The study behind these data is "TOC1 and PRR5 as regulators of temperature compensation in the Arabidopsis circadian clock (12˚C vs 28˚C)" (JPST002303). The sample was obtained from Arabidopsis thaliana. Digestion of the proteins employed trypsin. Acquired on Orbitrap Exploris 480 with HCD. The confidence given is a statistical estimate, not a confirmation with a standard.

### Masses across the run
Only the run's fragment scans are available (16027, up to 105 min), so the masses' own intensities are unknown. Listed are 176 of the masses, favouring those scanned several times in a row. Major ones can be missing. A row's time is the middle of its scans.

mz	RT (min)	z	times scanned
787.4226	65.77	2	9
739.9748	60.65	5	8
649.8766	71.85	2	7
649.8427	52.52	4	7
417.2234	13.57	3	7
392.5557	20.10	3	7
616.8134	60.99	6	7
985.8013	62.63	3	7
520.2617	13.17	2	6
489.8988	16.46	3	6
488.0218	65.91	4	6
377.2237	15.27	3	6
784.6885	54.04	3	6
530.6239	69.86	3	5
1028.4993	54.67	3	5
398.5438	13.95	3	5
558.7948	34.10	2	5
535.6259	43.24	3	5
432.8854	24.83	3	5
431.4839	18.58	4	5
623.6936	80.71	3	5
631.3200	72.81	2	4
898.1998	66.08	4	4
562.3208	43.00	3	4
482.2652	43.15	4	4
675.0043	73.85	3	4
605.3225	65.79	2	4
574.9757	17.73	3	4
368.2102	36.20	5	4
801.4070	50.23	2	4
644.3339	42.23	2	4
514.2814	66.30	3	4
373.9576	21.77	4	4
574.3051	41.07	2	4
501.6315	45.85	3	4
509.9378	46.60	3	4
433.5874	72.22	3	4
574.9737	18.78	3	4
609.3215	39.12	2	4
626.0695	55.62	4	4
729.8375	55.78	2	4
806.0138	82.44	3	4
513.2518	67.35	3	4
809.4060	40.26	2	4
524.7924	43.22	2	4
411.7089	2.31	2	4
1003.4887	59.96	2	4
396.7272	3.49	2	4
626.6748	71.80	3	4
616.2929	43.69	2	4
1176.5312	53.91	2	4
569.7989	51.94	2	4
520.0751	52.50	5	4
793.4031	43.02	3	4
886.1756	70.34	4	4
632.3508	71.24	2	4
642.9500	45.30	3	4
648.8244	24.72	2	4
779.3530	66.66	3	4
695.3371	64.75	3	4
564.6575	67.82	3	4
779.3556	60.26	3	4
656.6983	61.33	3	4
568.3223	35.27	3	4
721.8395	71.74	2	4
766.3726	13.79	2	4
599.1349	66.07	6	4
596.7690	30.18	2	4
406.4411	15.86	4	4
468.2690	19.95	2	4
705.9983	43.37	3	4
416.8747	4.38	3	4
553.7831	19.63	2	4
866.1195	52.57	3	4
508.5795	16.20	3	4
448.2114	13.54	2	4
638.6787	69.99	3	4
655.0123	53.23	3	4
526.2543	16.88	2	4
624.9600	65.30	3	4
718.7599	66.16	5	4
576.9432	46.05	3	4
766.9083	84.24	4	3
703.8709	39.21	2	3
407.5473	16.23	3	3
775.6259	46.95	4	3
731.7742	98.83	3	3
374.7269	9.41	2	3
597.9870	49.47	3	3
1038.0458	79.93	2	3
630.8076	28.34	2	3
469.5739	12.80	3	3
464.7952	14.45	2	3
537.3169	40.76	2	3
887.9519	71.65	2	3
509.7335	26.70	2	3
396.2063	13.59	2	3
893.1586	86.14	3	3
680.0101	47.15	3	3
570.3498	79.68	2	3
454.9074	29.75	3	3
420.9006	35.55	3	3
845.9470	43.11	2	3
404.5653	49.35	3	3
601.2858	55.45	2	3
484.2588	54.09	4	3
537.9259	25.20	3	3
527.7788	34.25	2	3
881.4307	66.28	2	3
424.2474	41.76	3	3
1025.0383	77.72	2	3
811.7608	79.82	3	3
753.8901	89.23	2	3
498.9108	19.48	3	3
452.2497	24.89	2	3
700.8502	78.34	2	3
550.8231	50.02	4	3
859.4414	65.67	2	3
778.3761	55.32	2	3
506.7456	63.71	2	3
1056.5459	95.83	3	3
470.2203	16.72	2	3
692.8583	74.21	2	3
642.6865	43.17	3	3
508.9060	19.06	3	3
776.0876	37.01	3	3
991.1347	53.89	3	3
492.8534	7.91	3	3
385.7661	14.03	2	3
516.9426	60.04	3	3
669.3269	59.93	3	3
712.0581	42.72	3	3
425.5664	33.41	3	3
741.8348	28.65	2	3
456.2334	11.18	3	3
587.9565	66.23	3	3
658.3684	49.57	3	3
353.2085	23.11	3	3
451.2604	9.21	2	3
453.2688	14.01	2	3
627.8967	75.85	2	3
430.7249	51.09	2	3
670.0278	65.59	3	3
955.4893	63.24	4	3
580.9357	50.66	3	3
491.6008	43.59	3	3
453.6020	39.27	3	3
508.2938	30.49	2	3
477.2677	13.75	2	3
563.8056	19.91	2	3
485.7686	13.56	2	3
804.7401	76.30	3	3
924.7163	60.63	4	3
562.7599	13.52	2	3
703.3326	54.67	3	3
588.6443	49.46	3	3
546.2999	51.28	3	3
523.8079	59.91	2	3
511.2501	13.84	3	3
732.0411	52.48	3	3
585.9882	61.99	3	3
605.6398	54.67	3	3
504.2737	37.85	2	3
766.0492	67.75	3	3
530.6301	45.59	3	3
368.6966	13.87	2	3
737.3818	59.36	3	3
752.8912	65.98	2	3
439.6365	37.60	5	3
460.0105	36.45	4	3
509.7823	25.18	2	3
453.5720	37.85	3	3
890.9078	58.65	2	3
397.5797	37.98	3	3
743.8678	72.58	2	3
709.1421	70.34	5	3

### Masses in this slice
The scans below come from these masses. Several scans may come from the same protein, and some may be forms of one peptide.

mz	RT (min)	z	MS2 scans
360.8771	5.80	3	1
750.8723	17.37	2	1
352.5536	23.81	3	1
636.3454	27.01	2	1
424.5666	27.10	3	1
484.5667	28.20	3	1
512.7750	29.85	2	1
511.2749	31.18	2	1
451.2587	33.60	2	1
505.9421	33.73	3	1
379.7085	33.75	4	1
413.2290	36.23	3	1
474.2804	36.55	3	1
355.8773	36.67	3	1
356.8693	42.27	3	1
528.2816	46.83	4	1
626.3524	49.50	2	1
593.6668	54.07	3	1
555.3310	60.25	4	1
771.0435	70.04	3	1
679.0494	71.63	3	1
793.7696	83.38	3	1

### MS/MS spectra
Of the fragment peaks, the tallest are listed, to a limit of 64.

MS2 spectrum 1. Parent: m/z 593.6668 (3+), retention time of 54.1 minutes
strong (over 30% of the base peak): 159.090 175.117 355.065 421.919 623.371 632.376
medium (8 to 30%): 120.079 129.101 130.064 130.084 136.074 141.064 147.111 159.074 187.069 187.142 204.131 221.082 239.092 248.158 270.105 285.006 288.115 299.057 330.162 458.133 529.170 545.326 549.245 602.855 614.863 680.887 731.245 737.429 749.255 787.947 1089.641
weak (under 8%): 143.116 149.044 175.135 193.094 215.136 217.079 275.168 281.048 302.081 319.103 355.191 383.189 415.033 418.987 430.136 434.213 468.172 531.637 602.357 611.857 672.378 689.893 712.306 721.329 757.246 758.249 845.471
Peptide call: ADTLDPALLRPGRLDR - 85%
Fragment ions:
mz,ion
159.074,a_2
175.117,y_1
187.069,b_2
270.105,b_3-18
288.115,b_3
330.162,DTL internal
383.189,b_4-18
531.637,y_14^3+
623.371,y_11-18^2+
632.376,y_11^2+
680.887,y_12-18^2+
689.893,y_12^2+
737.429,y_13-18^2+
787.947,y_14-18^2+

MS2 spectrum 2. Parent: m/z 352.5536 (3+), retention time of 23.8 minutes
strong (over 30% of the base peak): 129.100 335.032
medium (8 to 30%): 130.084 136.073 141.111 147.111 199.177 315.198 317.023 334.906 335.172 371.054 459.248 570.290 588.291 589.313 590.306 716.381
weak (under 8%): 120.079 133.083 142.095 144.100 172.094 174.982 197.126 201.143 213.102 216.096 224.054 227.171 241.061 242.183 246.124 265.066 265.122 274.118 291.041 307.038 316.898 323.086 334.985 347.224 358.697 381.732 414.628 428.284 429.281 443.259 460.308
Peptide call: ILLKEPNTK - 99%
Fragment ions:
mz,ion
129.100,y_1-18
130.084,y_1-17
147.111,y_1
199.177,a_2
227.171,b_2
358.697,y_6^2+
459.248,y_4
588.291,y_5
716.381,y_6

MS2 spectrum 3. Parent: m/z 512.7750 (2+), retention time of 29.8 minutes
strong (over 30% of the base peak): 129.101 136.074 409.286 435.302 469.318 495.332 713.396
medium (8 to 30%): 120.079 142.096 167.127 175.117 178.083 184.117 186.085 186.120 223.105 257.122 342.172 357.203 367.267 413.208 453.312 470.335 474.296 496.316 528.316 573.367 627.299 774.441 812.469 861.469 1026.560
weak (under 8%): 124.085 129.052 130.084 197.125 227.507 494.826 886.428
Peptide call: YSSNVSLVR - 99%
Fragment ions:
mz,ion
136.074,immonium Y
175.117,y_1
223.105,a_2
474.296,y_4
573.367,y_5
774.441,y_7
861.469,y_8

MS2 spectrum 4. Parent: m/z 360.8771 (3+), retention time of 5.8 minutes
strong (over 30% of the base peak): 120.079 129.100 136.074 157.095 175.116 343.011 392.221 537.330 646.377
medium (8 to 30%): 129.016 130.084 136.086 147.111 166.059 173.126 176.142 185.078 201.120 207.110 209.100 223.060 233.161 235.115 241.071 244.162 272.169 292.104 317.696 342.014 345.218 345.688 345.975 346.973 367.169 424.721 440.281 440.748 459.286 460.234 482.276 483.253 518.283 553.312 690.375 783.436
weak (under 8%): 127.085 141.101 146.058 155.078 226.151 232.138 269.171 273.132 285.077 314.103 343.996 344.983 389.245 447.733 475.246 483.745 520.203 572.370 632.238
Peptide call: ISPHKETIR - 99%
Fragment ions:
mz,ion
173.126,a_2
175.116,y_1
201.120,b_2
389.245,y_3
392.221,y_6^2+
440.748,y_7^2+
518.283,y_4
646.377,y_5
783.436,y_6

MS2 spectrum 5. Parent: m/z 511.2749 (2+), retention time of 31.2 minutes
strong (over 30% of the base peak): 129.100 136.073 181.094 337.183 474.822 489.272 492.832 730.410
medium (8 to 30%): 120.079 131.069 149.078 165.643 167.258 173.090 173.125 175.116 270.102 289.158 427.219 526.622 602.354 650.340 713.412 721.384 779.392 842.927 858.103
Peptide call: YQQISLGGR - 99%
Fragment ions:
mz,ion
136.073,immonium Y
175.116,y_1
289.158,y_3
489.272,y_5
602.354,y_6
730.410,y_7

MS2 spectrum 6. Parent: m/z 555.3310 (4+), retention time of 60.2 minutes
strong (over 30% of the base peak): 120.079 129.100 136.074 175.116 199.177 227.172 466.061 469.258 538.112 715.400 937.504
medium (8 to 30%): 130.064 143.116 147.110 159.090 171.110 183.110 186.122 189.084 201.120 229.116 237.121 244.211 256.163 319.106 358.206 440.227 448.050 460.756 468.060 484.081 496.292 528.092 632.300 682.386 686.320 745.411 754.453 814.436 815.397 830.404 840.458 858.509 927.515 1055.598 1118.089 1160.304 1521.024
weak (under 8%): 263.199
Peptide call: ILSTINRELLKPSASVALHR - 90%
Fragment ions:
mz,ion
175.116,y_1
199.177,a_2
227.172,b_2
469.258,y_9^2+
496.292,y_4
682.386,y_6
840.458,y_8
927.515,b_8
937.504,y_9

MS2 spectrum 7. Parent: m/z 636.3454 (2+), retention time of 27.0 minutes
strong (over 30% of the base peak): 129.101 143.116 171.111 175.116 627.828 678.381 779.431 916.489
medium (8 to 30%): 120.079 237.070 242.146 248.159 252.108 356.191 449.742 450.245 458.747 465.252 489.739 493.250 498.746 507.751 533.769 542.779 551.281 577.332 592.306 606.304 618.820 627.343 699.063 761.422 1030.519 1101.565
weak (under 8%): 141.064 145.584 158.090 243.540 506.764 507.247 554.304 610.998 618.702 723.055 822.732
Peptide call: AVANHTTAAFIR - 99%
Fragment ions:
mz,ion
120.079,immonium F
143.116,a_2
158.090,y_1-17
171.111,b_2
175.116,y_1
242.146,b_3
252.108,NH internal
356.191,b_4
449.742,y_8-18^2+
458.747,y_8^2+
465.252,a_5
493.250,b_5
506.764,y_9-18^2+
542.779,y_10-17^2+
551.281,y_10^2+
577.332,y_5
592.306,y_11-17^2+
627.828,parent-17^2+
678.381,y_6
761.422,y_7-18
779.431,y_7
916.489,y_8
1030.519,y_9
1101.565,y_10

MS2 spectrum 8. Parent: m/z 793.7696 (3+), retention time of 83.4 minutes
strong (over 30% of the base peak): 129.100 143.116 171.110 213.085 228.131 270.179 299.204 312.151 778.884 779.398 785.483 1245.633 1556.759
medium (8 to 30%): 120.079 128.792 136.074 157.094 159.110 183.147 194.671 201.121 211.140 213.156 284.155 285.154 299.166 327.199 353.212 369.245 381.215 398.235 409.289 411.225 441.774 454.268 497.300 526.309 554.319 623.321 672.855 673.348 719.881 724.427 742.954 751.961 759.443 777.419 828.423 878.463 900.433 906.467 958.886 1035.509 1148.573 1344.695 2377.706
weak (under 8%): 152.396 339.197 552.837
Peptide call: AVGVQGLVVPDVPLEETEMLRK - 90%
Fragment ions:
mz,ion
129.100,y_1-18
143.116,a_2
171.110,b_2
228.131,b_3
270.179,GLV internal
285.154,GVQ internal
299.166,QGL internal
299.204,a_4
312.151,VPD internal
327.199,b_4
369.245,GLVV internal
398.235,VQGL internal
623.321,y_10^2+
672.855,y_11^2+
724.427,b_8
777.419,y_6
778.884,y_13^2+
828.423,y_14^2+
906.467,y_7
1035.509,y_8
1148.573,y_9
1245.633,y_10
1344.695,y_11

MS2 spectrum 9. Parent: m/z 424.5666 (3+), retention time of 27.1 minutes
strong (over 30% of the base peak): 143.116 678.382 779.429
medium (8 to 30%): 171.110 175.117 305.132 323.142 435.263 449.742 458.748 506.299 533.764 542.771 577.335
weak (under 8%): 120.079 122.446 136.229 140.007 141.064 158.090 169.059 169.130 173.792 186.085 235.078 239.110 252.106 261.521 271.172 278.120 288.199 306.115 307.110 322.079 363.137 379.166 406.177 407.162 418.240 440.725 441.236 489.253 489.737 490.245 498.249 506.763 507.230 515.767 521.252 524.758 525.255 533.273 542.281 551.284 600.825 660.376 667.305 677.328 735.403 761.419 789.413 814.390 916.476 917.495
The same neutral mass as scan 7, in a different charge state and at about the same time. Recurring here: scan 7's b_2, y_1, y_5, y_6, y_7, y_8, y_8^2+ and y_10^2+.
Peptide call: AVANHTTAAFIR - 99%
Fragment ions:
mz,ion
120.079,immonium F
143.116,a_2
158.090,y_1-17
171.110,b_2
175.117,y_1
186.085,AN internal
239.110,HT internal
252.106,NH internal
271.172,y_2-17
288.199,y_2
323.142,ANH internal
418.240,y_3-17
435.263,y_3
449.742,y_8-18^2+
458.748,y_8^2+
506.299,y_4
506.763,y_9-18^2+
515.767,y_9^2+
542.281,y_10-18^2+
542.771,y_10-17^2+
551.284,y_10^2+
577.335,y_5
600.825,y_11^2+
660.376,y_6-18
677.328,b_7-18
678.382,y_6
761.419,y_7-18
779.429,y_7
916.476,y_8

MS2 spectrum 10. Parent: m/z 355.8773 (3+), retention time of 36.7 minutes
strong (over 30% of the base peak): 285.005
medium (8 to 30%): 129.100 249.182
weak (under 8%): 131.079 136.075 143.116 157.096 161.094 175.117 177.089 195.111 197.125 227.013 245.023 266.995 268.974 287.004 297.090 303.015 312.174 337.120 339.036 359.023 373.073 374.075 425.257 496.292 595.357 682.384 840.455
Relative to scan 6, this peptide measures about 1152.68 Da lighter. Recurring here: scan 6's y_1, y_4, y_6 and y_8.
Peptide call: KPSASVALHR - 90%
Fragment ions:
mz,ion
157.096,b_3^2+
175.117,y_1
312.174,y_2
425.257,y_3
496.292,y_4
595.357,y_5
682.384,y_6
840.455,y_8

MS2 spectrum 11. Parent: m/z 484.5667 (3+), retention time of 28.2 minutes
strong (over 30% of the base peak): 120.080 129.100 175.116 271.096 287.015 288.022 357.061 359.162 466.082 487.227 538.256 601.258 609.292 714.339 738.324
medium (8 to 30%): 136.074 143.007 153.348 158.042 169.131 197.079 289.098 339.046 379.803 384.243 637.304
Peptide call: RSDQNLEAFSER - 99%
Fragment ions:
mz,ion
120.080,immonium F
175.116,y_1
359.162,b_3
487.227,b_4
538.256,y_4
601.258,b_5
609.292,y_5
714.339,b_6
738.324,y_6

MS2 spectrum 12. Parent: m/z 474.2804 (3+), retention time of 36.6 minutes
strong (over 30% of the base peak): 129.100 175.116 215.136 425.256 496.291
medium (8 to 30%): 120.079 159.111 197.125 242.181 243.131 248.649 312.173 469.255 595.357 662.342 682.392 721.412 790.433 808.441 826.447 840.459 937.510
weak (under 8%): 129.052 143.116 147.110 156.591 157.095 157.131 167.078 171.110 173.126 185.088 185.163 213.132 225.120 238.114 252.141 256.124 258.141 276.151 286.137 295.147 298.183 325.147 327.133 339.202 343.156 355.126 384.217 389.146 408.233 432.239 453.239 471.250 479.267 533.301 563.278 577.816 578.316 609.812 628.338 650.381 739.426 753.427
Relative to scan 10, the neutral mass is about 355.21 Da heavier. Shared peaks include that scan's y_1, y_2, y_3, y_4, y_5, y_6 and y_8.
Peptide call: ELLKPSASVALHR - 99%
Fragment ions:
mz,ion
143.116,VA-28 internal
156.591,y_2^2+
157.095,PS-28 internal
167.078,PS-18 internal
171.110,VA internal
175.116,y_1
185.088,PS internal
213.132,y_3^2+
215.136,a_2
225.120,b_2-18
238.114,PSA-18 internal
242.181,LK internal
243.131,b_2
248.649,y_4^2+
256.124,PSA internal
258.141,ASV internal
295.147,y_2-17
298.183,y_5^2+
312.173,y_2
343.156,PSAS internal
384.217,KPSA internal
408.233,y_3-17
425.256,y_3
469.255,y_9^2+
479.267,y_4-17
496.291,y_4
533.301,y_10^2+
595.357,y_5
650.381,b_6-18
682.392,y_6
721.412,b_7-18
739.426,b_7
753.427,y_7
808.441,b_8-18
826.447,b_8
840.459,y_8
937.510,y_9

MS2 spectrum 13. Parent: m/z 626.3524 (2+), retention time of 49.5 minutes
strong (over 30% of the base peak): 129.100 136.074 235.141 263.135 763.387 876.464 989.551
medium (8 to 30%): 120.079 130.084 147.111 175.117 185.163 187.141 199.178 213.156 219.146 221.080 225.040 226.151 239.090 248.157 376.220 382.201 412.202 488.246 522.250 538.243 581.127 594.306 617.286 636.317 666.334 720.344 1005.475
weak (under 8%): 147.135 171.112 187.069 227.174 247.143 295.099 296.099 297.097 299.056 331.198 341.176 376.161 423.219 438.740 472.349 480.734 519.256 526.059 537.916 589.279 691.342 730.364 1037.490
Peptide call: YVILPKDFEK - 99%
Fragment ions:
mz,ion
120.079,immonium F
129.100,y_1-18
130.084,y_1-17
136.074,immonium Y
147.111,y_1
185.163,VI-28 internal
199.178,IL-28 internal
213.156,VI internal
226.151,PK internal
227.174,IL internal
235.141,a_2
263.135,b_2
341.176,PKD internal
376.220,b_3
382.201,y_6^2+
423.219,y_3
438.740,y_7^2+
488.246,PKDF internal
538.243,y_4
617.286,PKDFE internal
666.334,y_5
763.387,y_6
876.464,y_7
989.551,y_8

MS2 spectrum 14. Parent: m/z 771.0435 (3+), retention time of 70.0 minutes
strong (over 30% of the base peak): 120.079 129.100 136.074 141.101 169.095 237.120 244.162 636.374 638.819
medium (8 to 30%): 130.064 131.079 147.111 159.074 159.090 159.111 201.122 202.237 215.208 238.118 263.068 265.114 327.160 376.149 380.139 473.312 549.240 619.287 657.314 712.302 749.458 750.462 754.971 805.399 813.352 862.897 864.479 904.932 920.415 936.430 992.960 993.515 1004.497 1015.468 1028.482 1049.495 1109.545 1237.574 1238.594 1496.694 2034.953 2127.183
Peptide call: ASPALM[Oxidation]DLSTADEEDLYGRLK - 99%
Fragment ions:
mz,ion
129.100,y_1-18
131.079,a_2
136.074,immonium Y
147.111,y_1
159.074,b_2
238.118,b_3-18
327.160,b_4
376.149,LM[Oxidation]D internal
473.312,y_4
636.374,y_5
657.314,PALM[Oxidation]DL internal
749.458,y_6
805.399,y_14^2+
862.897,y_15^2+
864.479,y_7
936.430,y_16^2+
992.960,y_17^2+
993.515,y_8
1028.482,y_18^2+
1237.574,y_10
1496.694,y_13

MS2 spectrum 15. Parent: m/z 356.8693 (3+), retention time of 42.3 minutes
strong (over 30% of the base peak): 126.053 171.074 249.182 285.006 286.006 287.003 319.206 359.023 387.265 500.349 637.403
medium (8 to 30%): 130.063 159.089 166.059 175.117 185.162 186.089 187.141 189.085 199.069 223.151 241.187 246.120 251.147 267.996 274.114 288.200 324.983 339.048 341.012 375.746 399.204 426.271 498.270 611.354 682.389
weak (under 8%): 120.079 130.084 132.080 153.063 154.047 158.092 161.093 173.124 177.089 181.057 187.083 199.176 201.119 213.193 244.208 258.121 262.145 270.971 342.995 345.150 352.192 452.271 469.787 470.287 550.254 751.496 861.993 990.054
Peptide call: LSWALVHSR - 90%
Fragment ions:
mz,ion
158.092,y_1-17
159.089,immonium W
173.124,a_2
175.117,y_1
201.119,b_2
262.145,y_2
399.204,y_3
498.270,y_4
611.354,y_5
682.389,y_6

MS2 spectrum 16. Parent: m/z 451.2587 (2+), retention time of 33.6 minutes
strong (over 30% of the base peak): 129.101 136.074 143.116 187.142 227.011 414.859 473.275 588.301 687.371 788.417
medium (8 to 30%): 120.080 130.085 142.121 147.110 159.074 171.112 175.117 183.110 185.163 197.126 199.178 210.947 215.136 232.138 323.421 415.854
Peptide call: ITVDLQGR - 99%
Fragment ions:
mz,ion
175.117,y_1
187.142,a_2
197.126,b_2-18
215.136,b_2
232.138,y_2
473.275,y_4
588.301,y_5
687.371,y_6
788.417,y_7

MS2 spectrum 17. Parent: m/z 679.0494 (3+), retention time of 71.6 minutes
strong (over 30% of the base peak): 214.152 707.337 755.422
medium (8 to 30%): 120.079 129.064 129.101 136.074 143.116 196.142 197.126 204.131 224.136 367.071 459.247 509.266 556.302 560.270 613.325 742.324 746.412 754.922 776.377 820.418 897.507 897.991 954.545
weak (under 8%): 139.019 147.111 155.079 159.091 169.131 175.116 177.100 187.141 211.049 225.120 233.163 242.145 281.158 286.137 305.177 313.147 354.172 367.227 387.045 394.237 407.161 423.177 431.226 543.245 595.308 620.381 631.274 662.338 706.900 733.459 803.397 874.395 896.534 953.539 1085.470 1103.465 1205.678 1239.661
Peptide call: QIGIDPPRGVLLYGPPGTGK - 90%
Fragment ions:
mz,ion
129.101,y_1-18
136.074,immonium Y
147.111,y_1
204.131,y_2
214.152,a_2
224.136,b_2-18
225.120,b_2-17
242.145,b_2
281.158,b_3-18
286.137,GID internal
305.177,y_3
313.147,PGTG internal
394.237,b_4-18
431.226,LYGP internal
459.247,y_5
509.266,b_5-18
556.302,y_6
595.308,y_7-18
613.325,y_7
620.381,PPRGVL internal
746.412,y_15-17^2+
754.922,y_15^2+
776.377,y_8

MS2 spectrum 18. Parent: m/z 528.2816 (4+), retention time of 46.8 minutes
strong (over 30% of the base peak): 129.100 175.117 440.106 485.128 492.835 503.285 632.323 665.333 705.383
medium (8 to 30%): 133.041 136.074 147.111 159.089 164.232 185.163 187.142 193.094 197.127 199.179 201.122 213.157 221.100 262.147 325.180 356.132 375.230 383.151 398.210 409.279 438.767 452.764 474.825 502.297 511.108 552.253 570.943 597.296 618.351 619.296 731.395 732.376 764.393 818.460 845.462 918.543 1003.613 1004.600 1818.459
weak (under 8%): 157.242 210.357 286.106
Peptide call: KVLGHQQLVSEC[Carbamidomethyl]VEQLSR - 90%
Fragment ions:
mz,ion
133.041,immonium C(cam)
175.117,y_1
262.147,y_2
375.230,y_3
452.764,b_8^2+
502.297,b_9^2+
503.285,y_4
632.323,y_5
731.395,y_6
Likely co-fragmented peptide: M[Oxidation]HAPVLVLSDSLKR/3 at m/z 527.96, with b_3 356.132, b_5 552.253, y_5 618.351, b_6 665.333, y_6 705.383, y_7 818.460

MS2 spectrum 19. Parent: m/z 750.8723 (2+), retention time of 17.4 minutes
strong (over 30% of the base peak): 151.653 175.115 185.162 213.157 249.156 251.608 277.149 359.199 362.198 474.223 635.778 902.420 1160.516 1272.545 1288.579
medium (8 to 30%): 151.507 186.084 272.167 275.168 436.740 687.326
Peptide call: IVQGSNNTNVDSPR - 90%
Fragment ions:
mz,ion
175.115,y_1
185.162,a_2
186.084,QG internal
213.157,b_2
272.167,y_2
359.199,y_3
474.223,y_4
635.778,y_12-18^2+
687.326,y_6
902.420,y_8
1160.516,y_11
1288.579,y_12

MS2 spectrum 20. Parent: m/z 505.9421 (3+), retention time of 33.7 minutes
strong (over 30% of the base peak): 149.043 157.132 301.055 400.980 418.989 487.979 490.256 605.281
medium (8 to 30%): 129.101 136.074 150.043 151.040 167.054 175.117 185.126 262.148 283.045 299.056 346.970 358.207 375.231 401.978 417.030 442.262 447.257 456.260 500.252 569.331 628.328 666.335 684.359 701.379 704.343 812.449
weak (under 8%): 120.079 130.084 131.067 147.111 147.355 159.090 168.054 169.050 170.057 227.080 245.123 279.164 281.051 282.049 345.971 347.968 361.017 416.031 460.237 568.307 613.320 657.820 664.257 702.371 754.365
Peptide call: ALLRDDKVDDLSR - 99%
Fragment ions:
mz,ion
157.132,a_2
175.117,y_1
185.126,b_2
245.123,y_2-17
262.148,y_2
358.207,y_3-17
375.231,y_3
447.257,b_8-18^2+
456.260,b_8^2+
490.256,y_4
569.331,b_5
605.281,y_5
666.335,y_11^2+
684.359,b_6
704.343,y_6
812.449,b_7

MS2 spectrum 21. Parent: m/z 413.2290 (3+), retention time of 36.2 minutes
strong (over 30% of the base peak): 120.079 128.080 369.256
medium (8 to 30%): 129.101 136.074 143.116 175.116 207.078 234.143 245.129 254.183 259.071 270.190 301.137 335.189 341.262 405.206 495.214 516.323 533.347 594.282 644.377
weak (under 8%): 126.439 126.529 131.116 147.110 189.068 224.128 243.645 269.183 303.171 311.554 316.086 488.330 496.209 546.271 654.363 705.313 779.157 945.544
Peptide call: RLVFQVC[Carbamidomethyl]TSK - 99%
Fragment ions:
mz,ion
120.079,immonium F
129.101,y_1-18
147.110,y_1
234.143,y_2
270.190,b_2
335.189,y_3
341.262,a_3
369.256,b_3
488.330,a_4
495.214,y_4
516.323,b_4
546.271,b_9^2+
594.282,y_5
644.377,b_5
705.313,y_6-17

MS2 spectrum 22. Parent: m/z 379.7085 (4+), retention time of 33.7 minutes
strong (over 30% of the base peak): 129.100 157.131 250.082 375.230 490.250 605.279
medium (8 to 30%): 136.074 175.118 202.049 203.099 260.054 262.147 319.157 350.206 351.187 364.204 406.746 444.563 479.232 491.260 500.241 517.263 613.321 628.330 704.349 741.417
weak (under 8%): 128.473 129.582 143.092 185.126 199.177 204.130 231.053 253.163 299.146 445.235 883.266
The same neutral mass as scan 20, in a different charge state and at about the same time. The peaks in common include that scan's b_2, y_1, y_2, y_3, y_4, y_5 and y_6.
Peptide call: ALLRDDKVDDLSR - 99%
Fragment ions:
mz,ion
157.131,a_2
175.118,y_1
185.126,b_2
262.147,y_2
375.230,y_3
444.563,y_11^3+
490.250,y_4
500.241,LRDD internal
605.279,y_5
704.349,y_6

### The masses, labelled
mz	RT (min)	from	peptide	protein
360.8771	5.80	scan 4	ISPHKETIR	ISPF
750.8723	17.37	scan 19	IVQGSNNTNVDSPR	SPA1
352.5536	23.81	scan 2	ILLKEPNTK	CUL1
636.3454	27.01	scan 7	AVANHTTAAFIR	RPT3
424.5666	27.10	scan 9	AVANHTTAAFIR	RPT3
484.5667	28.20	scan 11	RSDQNLEAFSER	SPA1
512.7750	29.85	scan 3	YSSNVSLVR	SPA1
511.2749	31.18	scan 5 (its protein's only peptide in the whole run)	YQQISLGGR	Ubiquitin-like domain-containing protein (A0A5S9Y728) (rests on one peptide)
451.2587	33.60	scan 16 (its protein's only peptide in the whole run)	ITVDLQGR	RPS15AE (or a close relative) (rests on one peptide)
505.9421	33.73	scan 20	ALLRDDKVDDLSR	CUL1
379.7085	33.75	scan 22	ALLRDDKVDDLSR	CUL1
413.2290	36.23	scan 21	RLVFQVC[Carbamidomethyl]TSK	RPT3
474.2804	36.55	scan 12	ELLKPSASVALHR	RPT3
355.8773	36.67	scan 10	KPSASVALHR	RPT3
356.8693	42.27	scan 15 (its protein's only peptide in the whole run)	LSWALVHSR	FIS1A (rests on one peptide)
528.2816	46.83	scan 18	KVLGHQQLVSEC[Carbamidomethyl]VEQLSR	CUL1
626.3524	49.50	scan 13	YVILPKDFEK	RPT3
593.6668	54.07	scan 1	ADTLDPALLRPGRLDR	RPT3
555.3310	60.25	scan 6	ILSTINRELLKPSASVALHR	RPT3
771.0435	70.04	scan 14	ASPALM[Oxidation]DLSTADEEDLYGRLK	RPT3
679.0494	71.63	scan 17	QIGIDPPRGVLLYGPPGTGK	RPT3
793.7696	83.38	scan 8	AVGVQGLVVPDVPLEETEMLRK	TSA1

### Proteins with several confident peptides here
- Scans 1, 6, 7, 9, 10, 12, 13, 14, 17 and 21: 9 peptides of 26S proteasome regulatory subunit 6B homolog (RPT3, Q9SEI4). These scans cover residues 15-35, 105-124, 183-202, 208-219, 304-319, 332-341 and 382-391 of its 408 residues.
- Scans 2, 18, 20 and 22: 3 peptides of Cullin-1 (CUL1, Q94AH6). These scans cover residues 273-285, 619-627 and 685-702 of its 738 residues.
- Scans 3, 11 and 19: 3 peptides of Protein SUPPRESSOR OF PHYA-105 1 (SPA1, Q9SYX2). These scans cover residues 86-99, 157-168 and 584-592 of its 1029 residues.